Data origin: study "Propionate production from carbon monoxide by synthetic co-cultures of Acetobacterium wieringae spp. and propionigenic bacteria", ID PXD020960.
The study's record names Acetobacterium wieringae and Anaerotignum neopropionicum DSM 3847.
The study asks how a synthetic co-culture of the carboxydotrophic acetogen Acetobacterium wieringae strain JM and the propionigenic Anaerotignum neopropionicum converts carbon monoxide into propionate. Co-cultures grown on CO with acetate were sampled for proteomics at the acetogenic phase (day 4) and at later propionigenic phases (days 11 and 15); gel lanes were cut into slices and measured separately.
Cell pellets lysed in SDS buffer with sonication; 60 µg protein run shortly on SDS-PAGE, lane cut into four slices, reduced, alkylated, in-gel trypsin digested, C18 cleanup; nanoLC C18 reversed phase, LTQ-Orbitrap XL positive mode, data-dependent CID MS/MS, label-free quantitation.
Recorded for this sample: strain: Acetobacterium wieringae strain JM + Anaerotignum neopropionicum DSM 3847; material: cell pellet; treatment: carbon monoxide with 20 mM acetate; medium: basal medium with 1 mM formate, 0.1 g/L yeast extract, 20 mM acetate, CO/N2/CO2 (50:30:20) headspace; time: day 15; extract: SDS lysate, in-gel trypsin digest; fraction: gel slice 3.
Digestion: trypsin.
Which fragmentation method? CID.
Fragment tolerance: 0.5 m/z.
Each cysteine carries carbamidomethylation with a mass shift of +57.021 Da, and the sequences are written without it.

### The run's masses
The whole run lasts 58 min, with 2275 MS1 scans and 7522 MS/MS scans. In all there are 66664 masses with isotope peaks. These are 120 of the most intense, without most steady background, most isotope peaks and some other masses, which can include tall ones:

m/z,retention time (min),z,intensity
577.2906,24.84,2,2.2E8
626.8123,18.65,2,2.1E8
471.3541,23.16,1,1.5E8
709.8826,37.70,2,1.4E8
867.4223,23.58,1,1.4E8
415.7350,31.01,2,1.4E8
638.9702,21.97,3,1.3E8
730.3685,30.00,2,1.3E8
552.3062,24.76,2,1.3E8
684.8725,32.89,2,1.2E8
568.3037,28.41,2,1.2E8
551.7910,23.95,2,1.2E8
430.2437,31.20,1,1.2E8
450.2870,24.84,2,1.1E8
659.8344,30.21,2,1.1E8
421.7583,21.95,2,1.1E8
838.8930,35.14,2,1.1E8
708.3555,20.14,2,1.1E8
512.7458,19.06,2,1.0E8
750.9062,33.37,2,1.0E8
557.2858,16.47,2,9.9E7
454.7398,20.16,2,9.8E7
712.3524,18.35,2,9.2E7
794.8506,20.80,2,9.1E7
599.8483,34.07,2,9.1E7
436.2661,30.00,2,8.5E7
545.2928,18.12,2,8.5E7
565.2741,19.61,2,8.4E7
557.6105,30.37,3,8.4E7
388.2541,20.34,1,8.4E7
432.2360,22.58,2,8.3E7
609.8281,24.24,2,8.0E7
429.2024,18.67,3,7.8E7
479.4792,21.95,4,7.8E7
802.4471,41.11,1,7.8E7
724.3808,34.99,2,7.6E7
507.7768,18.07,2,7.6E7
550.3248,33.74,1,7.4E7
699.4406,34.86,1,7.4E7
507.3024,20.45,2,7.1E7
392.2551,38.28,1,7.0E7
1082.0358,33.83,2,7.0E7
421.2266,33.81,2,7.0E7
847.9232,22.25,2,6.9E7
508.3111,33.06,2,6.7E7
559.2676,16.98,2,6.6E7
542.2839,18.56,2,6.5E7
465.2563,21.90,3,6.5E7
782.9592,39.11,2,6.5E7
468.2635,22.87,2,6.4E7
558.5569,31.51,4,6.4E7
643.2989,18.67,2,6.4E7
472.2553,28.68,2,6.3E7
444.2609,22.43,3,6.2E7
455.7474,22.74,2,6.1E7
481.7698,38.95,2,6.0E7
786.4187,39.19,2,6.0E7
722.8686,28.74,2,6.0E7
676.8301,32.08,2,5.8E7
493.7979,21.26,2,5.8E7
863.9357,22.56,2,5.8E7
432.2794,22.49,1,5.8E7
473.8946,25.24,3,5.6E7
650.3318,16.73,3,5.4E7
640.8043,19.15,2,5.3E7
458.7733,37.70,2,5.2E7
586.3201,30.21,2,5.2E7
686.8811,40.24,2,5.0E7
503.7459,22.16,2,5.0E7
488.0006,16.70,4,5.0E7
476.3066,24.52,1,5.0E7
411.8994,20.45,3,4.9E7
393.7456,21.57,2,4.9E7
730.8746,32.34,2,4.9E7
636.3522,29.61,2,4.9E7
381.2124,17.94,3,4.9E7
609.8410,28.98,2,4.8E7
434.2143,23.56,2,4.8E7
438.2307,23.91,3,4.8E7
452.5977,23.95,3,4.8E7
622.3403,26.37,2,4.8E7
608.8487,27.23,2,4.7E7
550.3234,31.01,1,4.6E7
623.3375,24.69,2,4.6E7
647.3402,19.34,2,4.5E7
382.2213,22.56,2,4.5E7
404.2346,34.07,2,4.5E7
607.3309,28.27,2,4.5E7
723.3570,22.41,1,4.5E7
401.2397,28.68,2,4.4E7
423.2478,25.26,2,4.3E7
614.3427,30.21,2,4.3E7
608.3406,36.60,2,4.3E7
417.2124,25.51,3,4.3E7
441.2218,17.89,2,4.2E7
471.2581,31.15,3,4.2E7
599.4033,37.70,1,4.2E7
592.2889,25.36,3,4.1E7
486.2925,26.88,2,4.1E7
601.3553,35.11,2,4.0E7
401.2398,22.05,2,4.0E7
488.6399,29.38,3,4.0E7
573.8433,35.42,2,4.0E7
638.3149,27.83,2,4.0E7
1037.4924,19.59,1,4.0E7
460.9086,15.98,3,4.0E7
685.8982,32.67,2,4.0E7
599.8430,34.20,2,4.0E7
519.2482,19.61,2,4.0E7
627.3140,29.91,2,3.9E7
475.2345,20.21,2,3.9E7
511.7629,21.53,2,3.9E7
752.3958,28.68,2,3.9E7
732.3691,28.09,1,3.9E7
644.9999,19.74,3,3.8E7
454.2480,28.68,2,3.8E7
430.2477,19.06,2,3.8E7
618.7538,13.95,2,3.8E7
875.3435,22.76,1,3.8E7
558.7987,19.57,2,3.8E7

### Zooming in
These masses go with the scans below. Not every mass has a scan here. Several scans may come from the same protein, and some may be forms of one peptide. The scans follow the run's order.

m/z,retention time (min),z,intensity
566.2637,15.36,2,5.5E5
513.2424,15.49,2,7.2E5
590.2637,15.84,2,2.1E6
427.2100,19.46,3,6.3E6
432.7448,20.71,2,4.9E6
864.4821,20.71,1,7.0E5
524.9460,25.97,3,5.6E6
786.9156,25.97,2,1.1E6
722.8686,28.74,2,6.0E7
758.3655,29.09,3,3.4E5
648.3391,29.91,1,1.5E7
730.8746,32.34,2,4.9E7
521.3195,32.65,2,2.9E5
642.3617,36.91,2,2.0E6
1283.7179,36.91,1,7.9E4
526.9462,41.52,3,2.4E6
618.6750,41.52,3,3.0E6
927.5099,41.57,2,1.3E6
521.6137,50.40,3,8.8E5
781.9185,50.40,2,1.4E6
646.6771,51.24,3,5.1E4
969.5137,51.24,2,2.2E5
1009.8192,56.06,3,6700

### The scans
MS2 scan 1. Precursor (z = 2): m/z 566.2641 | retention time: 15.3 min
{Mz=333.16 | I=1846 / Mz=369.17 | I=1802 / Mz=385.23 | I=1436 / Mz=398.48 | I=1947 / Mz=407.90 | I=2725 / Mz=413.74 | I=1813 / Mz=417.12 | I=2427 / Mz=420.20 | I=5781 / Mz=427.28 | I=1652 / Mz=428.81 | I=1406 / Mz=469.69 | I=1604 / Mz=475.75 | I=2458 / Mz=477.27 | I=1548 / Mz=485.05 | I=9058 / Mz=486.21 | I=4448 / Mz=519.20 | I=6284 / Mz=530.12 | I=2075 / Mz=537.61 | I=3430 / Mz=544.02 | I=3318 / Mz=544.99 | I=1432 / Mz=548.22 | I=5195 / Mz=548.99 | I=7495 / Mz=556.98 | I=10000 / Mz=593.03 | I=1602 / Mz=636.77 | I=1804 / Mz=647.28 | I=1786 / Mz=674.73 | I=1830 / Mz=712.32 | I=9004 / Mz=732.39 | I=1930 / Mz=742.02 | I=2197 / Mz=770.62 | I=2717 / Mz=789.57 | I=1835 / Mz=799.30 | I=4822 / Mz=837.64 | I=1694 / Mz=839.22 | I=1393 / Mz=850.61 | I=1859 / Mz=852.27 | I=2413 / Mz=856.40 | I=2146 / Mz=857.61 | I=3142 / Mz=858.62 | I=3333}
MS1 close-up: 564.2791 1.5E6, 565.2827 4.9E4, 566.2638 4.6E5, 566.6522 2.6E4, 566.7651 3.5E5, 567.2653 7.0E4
Interpreted peaks: nothing assigned
Proposed peptides: unassigned

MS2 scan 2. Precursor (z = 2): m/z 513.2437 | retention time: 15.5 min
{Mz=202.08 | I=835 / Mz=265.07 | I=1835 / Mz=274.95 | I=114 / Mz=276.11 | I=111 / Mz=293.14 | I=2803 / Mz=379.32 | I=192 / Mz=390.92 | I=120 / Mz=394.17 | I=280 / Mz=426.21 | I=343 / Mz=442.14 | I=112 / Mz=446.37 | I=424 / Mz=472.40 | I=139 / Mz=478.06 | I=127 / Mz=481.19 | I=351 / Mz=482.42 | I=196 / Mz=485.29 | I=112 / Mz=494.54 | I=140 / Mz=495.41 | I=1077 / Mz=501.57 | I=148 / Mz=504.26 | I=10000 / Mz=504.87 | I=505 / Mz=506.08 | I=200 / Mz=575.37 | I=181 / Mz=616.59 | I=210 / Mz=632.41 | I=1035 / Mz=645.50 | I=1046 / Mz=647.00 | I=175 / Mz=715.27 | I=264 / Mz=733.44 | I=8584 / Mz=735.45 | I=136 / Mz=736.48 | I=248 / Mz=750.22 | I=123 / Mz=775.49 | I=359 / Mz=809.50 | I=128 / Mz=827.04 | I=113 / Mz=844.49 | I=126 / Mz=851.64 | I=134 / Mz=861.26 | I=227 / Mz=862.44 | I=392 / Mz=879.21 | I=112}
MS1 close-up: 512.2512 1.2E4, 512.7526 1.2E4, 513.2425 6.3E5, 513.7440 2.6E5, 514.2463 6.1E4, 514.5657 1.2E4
Interpreted peaks: 446.37 y4, 632.41 y6 +GE, 733.44 y7 +T, 862.44 y8 +E, 293.14 b2 +YE, 394.17 b3 +T, 265.07 a2, 504.26 parent-H2O++
Proposed peptides:
1) YETGEGLEK	0.99
Protein: Elongation factor Ts (tsf, A0A136WFQ3, Anaerotignum neopropionicum)

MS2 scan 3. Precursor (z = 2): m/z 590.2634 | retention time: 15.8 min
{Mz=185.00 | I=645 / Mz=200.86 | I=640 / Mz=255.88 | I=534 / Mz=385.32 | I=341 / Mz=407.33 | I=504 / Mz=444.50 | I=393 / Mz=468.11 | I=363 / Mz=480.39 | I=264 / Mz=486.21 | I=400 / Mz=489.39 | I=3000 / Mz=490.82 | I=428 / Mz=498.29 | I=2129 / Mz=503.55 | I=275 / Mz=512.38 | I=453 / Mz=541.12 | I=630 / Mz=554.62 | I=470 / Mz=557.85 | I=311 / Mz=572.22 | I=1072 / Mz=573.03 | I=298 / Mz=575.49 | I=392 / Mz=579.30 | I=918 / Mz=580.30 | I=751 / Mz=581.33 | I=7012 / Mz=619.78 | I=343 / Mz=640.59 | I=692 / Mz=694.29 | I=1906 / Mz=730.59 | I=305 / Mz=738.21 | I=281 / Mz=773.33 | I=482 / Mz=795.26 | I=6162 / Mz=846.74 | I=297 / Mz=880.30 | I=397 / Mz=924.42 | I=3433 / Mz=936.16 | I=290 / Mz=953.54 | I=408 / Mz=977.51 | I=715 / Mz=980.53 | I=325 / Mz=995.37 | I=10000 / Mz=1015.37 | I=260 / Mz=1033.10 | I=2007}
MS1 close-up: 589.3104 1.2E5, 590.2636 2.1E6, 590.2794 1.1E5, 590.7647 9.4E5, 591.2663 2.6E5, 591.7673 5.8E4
Interpreted peaks: 407.33 y3 +MEK, 579.30 y5 +GD, 694.29 y6 +D, 795.26 y7 +T, 924.42 y8 +E, 995.37 y9 +A, 498.29 y9++, 185.00 b2 +AL, 385.32 b4 +AE, 486.21 b5 +T, 773.33 b8 +DGD, 1033.10 b10 +ME, 489.39 y9-H2O++, 468.11 b5-H2O, 1015.37 b10-H2O, 581.33 parent-H2O++
Proposed peptides:
1) ALAETDGDMEK	0.99
Protein: Elongation factor Ts (tsf, A0A136WFQ3, Anaerotignum neopropionicum)

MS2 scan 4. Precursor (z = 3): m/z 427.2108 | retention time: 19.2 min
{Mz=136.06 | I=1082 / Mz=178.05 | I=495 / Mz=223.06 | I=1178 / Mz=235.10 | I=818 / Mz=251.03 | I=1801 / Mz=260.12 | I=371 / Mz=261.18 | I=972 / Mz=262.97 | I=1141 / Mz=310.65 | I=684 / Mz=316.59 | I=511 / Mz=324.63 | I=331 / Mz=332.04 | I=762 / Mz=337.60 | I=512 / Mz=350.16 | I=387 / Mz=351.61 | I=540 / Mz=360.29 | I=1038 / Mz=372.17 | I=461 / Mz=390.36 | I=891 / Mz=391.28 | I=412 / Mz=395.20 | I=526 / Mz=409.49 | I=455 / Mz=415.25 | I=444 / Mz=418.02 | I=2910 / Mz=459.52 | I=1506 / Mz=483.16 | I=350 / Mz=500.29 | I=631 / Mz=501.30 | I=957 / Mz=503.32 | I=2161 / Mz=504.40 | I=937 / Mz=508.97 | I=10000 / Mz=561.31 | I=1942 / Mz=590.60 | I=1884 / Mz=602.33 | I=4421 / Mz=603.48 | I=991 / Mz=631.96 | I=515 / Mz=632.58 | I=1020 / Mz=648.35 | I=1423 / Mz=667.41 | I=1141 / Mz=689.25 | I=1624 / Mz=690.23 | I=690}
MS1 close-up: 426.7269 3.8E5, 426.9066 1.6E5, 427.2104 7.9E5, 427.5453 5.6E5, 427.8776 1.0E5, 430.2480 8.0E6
Interpreted peaks: 561.31 y5, 390.36 y7++ +FA, 501.30 b4, 648.35 b5 +F, 324.63 b5++, 360.29 b6++ +A, 418.02 b7++ +D
Proposed peptides:
1) KEENFADEVAK	0.90
Protein: Elongation factor Ts (tsf, A0A136WFQ3, Anaerotignum neopropionicum)

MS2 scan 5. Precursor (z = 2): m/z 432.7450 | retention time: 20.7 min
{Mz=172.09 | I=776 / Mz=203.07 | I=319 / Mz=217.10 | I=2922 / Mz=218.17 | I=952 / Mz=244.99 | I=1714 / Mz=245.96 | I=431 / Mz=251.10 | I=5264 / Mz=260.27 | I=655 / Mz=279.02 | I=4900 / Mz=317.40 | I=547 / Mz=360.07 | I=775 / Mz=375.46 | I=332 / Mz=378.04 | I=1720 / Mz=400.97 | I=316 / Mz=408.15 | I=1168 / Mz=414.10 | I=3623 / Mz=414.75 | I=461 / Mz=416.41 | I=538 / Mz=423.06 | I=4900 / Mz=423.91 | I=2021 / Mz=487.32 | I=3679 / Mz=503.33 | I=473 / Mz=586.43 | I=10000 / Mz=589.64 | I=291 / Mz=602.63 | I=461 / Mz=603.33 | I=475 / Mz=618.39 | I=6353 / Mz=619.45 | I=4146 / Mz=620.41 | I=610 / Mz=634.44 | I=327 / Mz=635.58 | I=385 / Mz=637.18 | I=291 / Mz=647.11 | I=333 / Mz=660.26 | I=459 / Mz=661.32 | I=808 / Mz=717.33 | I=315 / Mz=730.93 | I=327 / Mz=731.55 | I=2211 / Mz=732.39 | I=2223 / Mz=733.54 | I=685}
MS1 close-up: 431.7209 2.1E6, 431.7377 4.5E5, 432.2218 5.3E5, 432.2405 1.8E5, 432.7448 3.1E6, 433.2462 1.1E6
Interpreted peaks: 317.40 y3 +VAK, 416.41 y4 +V, 487.32 y5 +A, 586.43 y6 +V, 375.46 y7++ +Y, 279.02 b2 +DY, 378.04 b3 +V, 731.55 y7-H2O, 732.39 y7-NH3, 360.07 b3-H2O, 251.10 a2, 733.54 y7-NH3 iso1
Proposed peptides:
1) DYVAVVAK	0.99
Protein: Elongation factor Ts (tsf, A0A136WFQ3, Anaerotignum neopropionicum)

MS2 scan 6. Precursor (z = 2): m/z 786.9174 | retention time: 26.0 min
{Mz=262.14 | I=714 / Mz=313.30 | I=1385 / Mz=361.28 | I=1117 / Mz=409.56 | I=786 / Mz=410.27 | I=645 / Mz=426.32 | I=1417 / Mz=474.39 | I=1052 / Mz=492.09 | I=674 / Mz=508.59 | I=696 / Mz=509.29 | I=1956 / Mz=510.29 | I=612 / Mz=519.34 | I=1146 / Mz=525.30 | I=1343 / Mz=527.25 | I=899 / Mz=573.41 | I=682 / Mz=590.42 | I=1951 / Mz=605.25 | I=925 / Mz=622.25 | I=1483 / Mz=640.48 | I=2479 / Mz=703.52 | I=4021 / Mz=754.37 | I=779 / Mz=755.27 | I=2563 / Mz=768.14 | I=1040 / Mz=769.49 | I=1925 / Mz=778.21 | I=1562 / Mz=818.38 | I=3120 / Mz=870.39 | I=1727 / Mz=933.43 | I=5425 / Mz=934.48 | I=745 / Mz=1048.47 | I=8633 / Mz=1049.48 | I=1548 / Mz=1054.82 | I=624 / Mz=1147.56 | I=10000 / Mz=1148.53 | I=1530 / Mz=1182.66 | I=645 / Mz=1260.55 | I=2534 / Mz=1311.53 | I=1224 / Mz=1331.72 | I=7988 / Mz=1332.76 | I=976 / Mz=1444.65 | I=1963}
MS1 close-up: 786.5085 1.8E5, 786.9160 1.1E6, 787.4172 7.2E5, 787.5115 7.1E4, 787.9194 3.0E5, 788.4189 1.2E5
Interpreted peaks: 262.14 y2 +SR, 519.34 y4 +QE, 590.42 y5 +A, 703.52 y6 +L, 818.38 y7 +D, 933.43 y8 +D, 1048.47 y9 +D, 1147.56 y10 +V, 1260.55 y11 +I, 1331.72 y12 +A, 1444.65 y13 +I, 313.30 b3 +KIA, 426.32 b4 +I, 525.30 b5 +V, 640.48 b6 +D, 755.27 b7 +D, 870.39 b8 +D, 1054.82 b10 +LA, 1182.66 b11 +Q, 1311.53 b12 +E, 573.41 y5-NH3, 508.59 b5-NH3, 622.25 b6-H2O or y11-H2O++, 778.21 parent-H2O++, 934.48 y8 iso1, 1049.48 y9 iso1, 1148.53 y10 iso1, 1332.76 y12 iso1
Proposed peptides:
1) KIAIVDDDLAQESR	0.99
Protein: R-phenyllactate dehydratase beta subunit (fldC, A0A136WEH2, Anaerotignum neopropionicum)

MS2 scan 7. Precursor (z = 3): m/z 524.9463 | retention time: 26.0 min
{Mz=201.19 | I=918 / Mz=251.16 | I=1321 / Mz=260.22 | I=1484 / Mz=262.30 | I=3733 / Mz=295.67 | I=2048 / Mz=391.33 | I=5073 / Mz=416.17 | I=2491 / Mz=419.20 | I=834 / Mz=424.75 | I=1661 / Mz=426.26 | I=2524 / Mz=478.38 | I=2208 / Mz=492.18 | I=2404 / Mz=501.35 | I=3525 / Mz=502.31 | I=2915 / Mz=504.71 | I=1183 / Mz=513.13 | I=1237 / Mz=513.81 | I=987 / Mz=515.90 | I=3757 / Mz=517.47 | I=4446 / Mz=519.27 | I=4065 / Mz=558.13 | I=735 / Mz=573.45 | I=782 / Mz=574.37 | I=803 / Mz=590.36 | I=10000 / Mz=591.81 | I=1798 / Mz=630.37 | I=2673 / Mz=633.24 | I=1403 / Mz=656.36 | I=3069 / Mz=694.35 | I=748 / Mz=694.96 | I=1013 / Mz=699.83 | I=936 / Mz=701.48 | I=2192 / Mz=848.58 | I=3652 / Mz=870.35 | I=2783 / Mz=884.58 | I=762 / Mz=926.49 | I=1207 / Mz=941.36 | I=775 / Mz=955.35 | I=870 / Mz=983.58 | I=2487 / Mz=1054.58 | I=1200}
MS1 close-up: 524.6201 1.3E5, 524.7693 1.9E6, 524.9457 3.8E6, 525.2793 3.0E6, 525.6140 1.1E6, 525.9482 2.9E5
The same neutral mass as scan 6, in a different charge state and at about the same time. The peaks in common include that scan's b4, b8, b10, y2, y4 and y5.
Interpreted peaks: 262.30 y2 +SR, 391.33 y3 +E, 519.27 y4 +Q, 260.22 y4++, 590.36 y5 +A, 295.67 y5++, 574.37 y10++, 426.26 b4, 870.35 b8, 983.58 b9 +L, 492.18 b9++, 1054.58 b10 +A, 591.81 b11++ +Q, 656.36 b12++ +E, 699.83 b13++ +S, 573.45 y5-NH3, 515.90 y9-H2O++
Proposed peptides:
1) KIAIVDDDLAQESR	0.99
Protein: R-phenyllactate dehydratase beta subunit (fldC, A0A136WEH2, Anaerotignum neopropionicum)

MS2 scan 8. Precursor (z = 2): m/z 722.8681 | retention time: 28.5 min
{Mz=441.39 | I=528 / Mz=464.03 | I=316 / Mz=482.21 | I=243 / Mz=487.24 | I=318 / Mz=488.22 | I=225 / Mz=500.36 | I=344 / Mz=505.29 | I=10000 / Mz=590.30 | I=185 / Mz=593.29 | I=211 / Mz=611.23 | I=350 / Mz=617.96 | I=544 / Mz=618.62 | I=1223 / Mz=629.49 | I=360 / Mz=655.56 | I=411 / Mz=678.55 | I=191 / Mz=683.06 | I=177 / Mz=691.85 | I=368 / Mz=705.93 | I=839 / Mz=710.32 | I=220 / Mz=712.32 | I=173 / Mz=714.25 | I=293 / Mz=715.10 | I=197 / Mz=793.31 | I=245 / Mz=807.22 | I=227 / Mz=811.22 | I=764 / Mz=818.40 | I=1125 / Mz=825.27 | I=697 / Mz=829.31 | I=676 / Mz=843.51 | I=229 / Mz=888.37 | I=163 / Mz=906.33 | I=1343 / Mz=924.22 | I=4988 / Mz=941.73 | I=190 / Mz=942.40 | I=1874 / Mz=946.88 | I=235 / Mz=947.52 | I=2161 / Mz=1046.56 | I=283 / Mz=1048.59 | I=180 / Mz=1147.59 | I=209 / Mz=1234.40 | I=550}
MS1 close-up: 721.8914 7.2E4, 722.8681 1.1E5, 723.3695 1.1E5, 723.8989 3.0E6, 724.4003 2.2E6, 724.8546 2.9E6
Against scan 6, the neutral mass is about 128.10 Da lighter. Shared peaks include that scan's y5, y7 and y10.
Interpreted peaks: 590.30 y5, 818.40 y7 +DL, 1147.59 y10 +VDD
Proposed peptides:
1) IAIVDDDLAQESR	0.90
Protein: R-phenyllactate dehydratase beta subunit (fldC, A0A136WEH2, Anaerotignum neopropionicum)

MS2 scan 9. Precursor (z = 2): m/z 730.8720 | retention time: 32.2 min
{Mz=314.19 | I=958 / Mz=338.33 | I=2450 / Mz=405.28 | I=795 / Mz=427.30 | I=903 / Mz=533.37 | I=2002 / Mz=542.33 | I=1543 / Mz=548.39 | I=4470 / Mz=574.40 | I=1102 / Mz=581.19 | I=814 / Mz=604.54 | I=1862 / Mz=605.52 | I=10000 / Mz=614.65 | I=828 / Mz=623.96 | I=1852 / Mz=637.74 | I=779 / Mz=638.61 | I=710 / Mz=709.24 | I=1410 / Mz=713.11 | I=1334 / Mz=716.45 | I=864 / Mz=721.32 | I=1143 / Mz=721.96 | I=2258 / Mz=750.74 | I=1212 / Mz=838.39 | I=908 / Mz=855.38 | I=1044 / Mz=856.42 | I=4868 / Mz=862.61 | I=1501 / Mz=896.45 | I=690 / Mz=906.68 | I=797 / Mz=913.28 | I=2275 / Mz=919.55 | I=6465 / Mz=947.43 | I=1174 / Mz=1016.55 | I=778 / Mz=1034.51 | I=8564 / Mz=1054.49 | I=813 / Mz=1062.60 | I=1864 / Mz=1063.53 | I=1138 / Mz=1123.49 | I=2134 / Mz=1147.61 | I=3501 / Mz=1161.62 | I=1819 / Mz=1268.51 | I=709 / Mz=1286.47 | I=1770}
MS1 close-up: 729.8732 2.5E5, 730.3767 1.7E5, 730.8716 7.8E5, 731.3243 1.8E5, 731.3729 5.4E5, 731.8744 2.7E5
Interpreted peaks: 338.33 y2 +YR, 548.39 y4 +PL, 605.52 y5 +G, 862.61 y7 +QE, 919.55 y8 +G, 1034.51 y9 +D, 1147.61 y10 +L, 574.40 y10++, 623.96 y11++ +V, 314.19 b3 +VDV, 427.30 b4 +L, 542.33 b5 +D, 856.42 b8 +GQE, 913.28 b9 +G, 1123.49 b11 +PL, 1286.47 b12 +Y, 716.45 y6-H2O, 1016.55 y9-H2O, 581.19 b6-H2O, 709.24 b7-H2O, 838.39 b8-H2O, 896.45 b9-NH3, 1268.51 b12-H2O, 721.96 parent-H2O++
Proposed peptides:
1) VDVLDGQEGPLYR	0.99
Protein: R-phenyllactate dehydratase beta subunit (fldC, A0A136WEH2, Anaerotignum neopropionicum)

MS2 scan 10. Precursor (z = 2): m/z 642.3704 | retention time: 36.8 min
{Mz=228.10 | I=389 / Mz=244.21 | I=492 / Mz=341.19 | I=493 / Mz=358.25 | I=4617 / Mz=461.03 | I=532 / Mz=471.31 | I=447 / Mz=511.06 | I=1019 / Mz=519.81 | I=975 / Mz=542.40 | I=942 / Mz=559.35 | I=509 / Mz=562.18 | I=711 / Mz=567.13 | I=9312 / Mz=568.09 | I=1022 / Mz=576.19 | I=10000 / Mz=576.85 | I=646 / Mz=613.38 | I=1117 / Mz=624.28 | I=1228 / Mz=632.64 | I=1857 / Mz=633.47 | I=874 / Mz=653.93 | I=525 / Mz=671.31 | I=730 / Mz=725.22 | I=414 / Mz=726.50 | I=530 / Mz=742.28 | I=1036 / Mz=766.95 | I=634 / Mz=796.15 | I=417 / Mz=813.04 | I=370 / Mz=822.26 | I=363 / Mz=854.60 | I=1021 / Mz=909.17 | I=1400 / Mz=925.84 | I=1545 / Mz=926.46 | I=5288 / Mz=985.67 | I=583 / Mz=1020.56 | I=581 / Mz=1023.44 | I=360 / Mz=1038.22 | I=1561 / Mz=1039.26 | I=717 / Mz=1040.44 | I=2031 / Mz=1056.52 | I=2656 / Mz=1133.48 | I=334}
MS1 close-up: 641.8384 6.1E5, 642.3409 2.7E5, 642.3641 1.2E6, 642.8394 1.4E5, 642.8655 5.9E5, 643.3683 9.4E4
Interpreted peaks: 244.21 y2 +PK, 358.25 y3 +N, 471.31 y4 +L, 542.40 y5 +A, 613.38 y6 +A, 726.50 y7 +I, 854.60 y8 +Q, 985.67 y9 +M, 1056.52 y10 +A, 228.10 b2 +NI, 671.31 b6, 742.28 b7 +A, 926.46 b9 +AL, 1040.44 b10 +N, 341.19 y3-NH3, 725.22 b7-NH3, 1023.44 b10-NH3
Proposed peptides:
1) NIAMQIAALNPK	0.90
Protein: Elongation factor Ts (tsf, A0A136WFQ3, Anaerotignum neopropionicum)

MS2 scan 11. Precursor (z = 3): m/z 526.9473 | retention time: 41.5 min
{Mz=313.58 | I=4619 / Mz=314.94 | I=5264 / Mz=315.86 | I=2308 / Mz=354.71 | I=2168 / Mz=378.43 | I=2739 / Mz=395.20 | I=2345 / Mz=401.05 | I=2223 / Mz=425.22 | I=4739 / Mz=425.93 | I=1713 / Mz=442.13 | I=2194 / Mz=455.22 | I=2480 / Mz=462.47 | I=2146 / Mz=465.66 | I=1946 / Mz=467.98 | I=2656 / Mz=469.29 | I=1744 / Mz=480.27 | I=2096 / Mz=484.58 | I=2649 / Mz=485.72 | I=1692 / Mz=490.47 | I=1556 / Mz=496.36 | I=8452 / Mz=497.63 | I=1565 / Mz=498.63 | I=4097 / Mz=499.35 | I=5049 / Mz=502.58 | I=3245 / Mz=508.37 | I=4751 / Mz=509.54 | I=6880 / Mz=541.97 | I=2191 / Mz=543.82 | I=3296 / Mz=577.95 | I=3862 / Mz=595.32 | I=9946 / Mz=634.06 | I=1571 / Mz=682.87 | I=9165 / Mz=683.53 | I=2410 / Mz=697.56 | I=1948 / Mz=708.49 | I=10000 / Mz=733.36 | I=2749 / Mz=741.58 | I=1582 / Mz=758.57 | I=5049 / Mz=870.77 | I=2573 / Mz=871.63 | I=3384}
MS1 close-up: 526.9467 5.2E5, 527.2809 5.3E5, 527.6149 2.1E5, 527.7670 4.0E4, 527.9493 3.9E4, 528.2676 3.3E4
Interpreted peaks: 425.22 y3 +MM(ox)K, 496.36 y4 +A, 595.32 y5 +V, 708.49 y6 +I, 682.87 y13++, 758.57 b8, 871.63 b9 +I, 577.95 b12++ +IVA
Proposed peptides:
1) TIQTGADAIIVAMM(ox)K	0.55
2) TIQTGADAIIVAM(ox)MK	0.35
These differ only in where the modification sits.
Protein: R-phenyllactate dehydratase beta subunit (fldC, A0A136WEH2, Anaerotignum neopropionicum)

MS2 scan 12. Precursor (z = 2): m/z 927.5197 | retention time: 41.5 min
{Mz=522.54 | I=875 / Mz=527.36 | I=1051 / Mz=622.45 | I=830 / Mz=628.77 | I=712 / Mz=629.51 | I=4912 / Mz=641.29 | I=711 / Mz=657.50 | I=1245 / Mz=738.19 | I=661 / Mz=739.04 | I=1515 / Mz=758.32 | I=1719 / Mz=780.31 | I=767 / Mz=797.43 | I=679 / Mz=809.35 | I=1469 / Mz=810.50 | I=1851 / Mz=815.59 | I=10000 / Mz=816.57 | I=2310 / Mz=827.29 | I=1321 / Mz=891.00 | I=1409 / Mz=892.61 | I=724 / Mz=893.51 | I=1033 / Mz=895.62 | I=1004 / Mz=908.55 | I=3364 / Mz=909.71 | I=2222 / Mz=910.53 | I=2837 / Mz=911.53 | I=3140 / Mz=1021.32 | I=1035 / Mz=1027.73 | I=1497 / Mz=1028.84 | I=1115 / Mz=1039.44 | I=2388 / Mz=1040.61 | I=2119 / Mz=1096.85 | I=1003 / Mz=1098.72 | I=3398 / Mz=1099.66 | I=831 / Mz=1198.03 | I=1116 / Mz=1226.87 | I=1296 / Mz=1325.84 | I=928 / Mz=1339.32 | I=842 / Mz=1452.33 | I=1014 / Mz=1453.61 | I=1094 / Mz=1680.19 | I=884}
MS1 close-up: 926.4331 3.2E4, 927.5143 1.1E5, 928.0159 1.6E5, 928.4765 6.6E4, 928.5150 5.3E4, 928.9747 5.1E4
Interpreted peaks: 629.51 y5, 758.32 y6 +E, 815.59 y7 +G, 1027.73 y9 +VI, 1098.72 y10 +A, 1198.03 y11 +V, 1325.84 y12 +Q, 657.50 b6, 1039.44 b10, 1096.85 b11 +G, 1680.19 b16, 797.43 y7-H2O, 910.53 y8-H2O, 911.53 y8-NH3, 738.19 b7-H2O, 810.50 b8-NH3, 908.55 b9-H2O, 827.29 b8 or y15++, 816.57 y7 iso1, 909.71 b9-H2O iso1, 1028.84 y9 iso1, 1099.66 y10 iso1
Proposed peptides:
1) EALSQQVAVIGENLNIR	0.90
Protein: Elongation factor Ts (tsf, A0A136WFQ3, Anaerotignum neopropionicum)

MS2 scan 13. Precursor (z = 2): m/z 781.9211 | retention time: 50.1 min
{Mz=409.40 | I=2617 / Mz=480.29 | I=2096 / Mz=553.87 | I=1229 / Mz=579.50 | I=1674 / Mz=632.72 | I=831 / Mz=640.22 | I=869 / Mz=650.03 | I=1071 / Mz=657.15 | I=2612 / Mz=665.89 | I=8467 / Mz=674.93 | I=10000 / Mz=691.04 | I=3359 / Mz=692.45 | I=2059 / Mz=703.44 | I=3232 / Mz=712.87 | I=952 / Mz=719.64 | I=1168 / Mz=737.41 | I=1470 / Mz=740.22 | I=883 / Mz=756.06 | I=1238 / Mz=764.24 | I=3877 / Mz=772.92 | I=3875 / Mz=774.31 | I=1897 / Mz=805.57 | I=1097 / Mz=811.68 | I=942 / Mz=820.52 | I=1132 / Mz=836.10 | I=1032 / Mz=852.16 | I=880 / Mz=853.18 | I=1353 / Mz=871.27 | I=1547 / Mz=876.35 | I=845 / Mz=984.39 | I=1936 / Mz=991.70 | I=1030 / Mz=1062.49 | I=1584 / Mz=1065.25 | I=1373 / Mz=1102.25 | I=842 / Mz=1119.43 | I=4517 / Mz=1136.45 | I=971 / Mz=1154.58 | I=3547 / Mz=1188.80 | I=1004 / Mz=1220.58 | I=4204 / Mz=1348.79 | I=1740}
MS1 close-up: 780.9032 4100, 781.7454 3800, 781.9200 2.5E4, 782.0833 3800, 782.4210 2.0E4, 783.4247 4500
Interpreted peaks: 480.29 y4, 692.45 y6 +IV, 805.57 y7 +I, 876.35 y8 +A, 991.70 y9 +D, 1062.49 y10 +A, 1119.43 y11 +G, 1220.58 y12 +T, 1348.79 y13 +Q, 674.93 y13++, 871.27 b9, 984.39 b10 +I, 1154.58 b12 +VA, 665.89 y13-H2O++, 740.22 b8-H2O, 1136.45 b12-H2O, 772.92 parent-H2O++
Proposed peptides:
1) TIQTGADAIIVAMMK	0.99
Protein: R-phenyllactate dehydratase beta subunit (fldC, A0A136WEH2, Anaerotignum neopropionicum)

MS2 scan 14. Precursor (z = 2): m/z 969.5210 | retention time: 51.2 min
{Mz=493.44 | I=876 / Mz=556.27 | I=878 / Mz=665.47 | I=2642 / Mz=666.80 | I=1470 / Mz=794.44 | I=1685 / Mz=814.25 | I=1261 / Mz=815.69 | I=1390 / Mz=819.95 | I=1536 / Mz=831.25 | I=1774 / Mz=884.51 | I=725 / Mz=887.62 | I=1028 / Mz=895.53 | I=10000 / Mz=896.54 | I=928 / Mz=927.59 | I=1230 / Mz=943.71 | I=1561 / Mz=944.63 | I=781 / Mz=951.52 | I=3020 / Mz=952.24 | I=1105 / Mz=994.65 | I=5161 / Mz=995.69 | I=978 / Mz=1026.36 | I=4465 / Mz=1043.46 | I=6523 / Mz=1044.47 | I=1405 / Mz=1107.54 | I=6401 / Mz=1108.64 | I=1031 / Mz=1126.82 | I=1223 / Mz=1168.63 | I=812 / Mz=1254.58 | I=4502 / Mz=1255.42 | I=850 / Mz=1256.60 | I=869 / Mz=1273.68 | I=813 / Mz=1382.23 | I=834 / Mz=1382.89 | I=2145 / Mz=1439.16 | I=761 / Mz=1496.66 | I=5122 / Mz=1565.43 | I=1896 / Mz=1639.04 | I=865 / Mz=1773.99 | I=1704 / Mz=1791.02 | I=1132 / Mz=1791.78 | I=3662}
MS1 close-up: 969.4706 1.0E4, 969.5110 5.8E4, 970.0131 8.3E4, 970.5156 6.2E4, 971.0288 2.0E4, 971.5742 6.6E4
Interpreted peaks: 665.47 y5, 794.44 y6 +E, 895.53 y7 +T, 994.65 y8 +V, 1107.54 y9 +L, 1254.58 y10 +F, 1382.89 y11 +Q, 1496.66 y12 +N, 1639.04 y14 +AA, 819.95 y14++, 884.51 y15++ +E, 556.27 b6, 831.25 b8 +QF, 1043.46 b10 +LV, 1273.68 b12 +TE, 1565.43 b14 +YE, 1791.78 b16 +LI, 814.25 b8-NH3, 1026.36 b10-NH3, 1256.60 b12-NH3, 1773.99 b16-H2O, 896.54 y7 iso1, 995.69 y8 iso1, 1044.47 b10 iso1, 1108.64 y9 iso1, 1255.42 y10 iso1
Proposed peptides:
1) GLEAANQFLVTEYELIK	0.99
Protein: R-phenyllactate dehydratase beta subunit (fldC, A0A136WEH2, Anaerotignum neopropionicum)

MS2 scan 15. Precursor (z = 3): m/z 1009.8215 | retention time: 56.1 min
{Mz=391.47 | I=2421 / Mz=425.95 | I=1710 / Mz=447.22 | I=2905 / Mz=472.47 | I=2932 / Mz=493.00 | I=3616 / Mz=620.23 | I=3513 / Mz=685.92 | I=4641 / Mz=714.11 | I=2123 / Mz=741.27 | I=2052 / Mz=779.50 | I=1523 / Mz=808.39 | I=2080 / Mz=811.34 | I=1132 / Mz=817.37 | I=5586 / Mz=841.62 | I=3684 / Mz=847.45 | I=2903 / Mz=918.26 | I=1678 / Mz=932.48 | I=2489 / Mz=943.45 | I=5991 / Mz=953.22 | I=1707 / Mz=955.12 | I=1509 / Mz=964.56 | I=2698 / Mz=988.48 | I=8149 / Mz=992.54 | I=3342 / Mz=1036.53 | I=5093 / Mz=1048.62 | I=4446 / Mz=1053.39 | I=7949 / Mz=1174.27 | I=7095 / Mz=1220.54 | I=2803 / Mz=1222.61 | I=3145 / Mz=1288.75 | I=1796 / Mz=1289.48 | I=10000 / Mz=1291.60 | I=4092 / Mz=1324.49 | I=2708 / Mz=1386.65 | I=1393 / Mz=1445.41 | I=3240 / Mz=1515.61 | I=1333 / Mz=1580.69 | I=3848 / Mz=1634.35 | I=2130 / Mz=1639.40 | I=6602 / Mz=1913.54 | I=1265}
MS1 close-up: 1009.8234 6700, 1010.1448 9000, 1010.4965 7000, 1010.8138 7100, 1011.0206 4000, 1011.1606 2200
Interpreted peaks: nothing assigned
Proposed peptides: unidentified

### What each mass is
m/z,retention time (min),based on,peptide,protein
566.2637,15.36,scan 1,unknown,-
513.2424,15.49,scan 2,YETGEGLEK,tsf
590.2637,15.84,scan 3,ALAETDGDMEK,tsf
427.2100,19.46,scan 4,KEENFADEVAK,tsf
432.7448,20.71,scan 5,DYVAVVAK,tsf
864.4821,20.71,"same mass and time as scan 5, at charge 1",DYVAVVAK,tsf
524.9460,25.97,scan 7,KIAIVDDDLAQESR,fldC
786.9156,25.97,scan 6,KIAIVDDDLAQESR,fldC
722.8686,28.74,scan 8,IAIVDDDLAQESR,fldC
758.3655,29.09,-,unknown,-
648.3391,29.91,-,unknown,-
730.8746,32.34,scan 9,VDVLDGQEGPLYR,fldC
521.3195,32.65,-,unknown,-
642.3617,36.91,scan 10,NIAMQIAALNPK,tsf
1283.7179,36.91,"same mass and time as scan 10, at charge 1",NIAMQIAALNPK,tsf
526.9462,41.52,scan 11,TIQTGADAIIVAMM(ox)K (site uncertain),fldC
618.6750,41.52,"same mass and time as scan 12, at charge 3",EALSQQVAVIGENLNIR,tsf
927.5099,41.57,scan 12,EALSQQVAVIGENLNIR,tsf
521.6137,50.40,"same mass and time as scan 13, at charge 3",TIQTGADAIIVAMMK,fldC
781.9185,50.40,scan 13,TIQTGADAIIVAMMK,fldC
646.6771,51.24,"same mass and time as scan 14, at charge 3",GLEAANQFLVTEYELIK,fldC
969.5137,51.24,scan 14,GLEAANQFLVTEYELIK,fldC
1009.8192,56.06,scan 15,unknown,-

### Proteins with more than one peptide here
- Scans 2, 3, 4, 5, 10 and 12: 6 peptides of Elongation factor Ts (tsf, A0A136WFQ3, Anaerotignum neopropionicum). These scans cover residues 25-35, 92-99, 127-143, 187-198 and 288-307 of its 310 residues.
- Scans 6, 7, 8, 9, 11, 13 and 14: 5 peptides of R-phenyllactate dehydratase beta subunit (fldC, A0A136WEH2, Anaerotignum neopropionicum). These scans cover residues 129-145, 253-266, 270-282 and 311-325 of its 374 residues.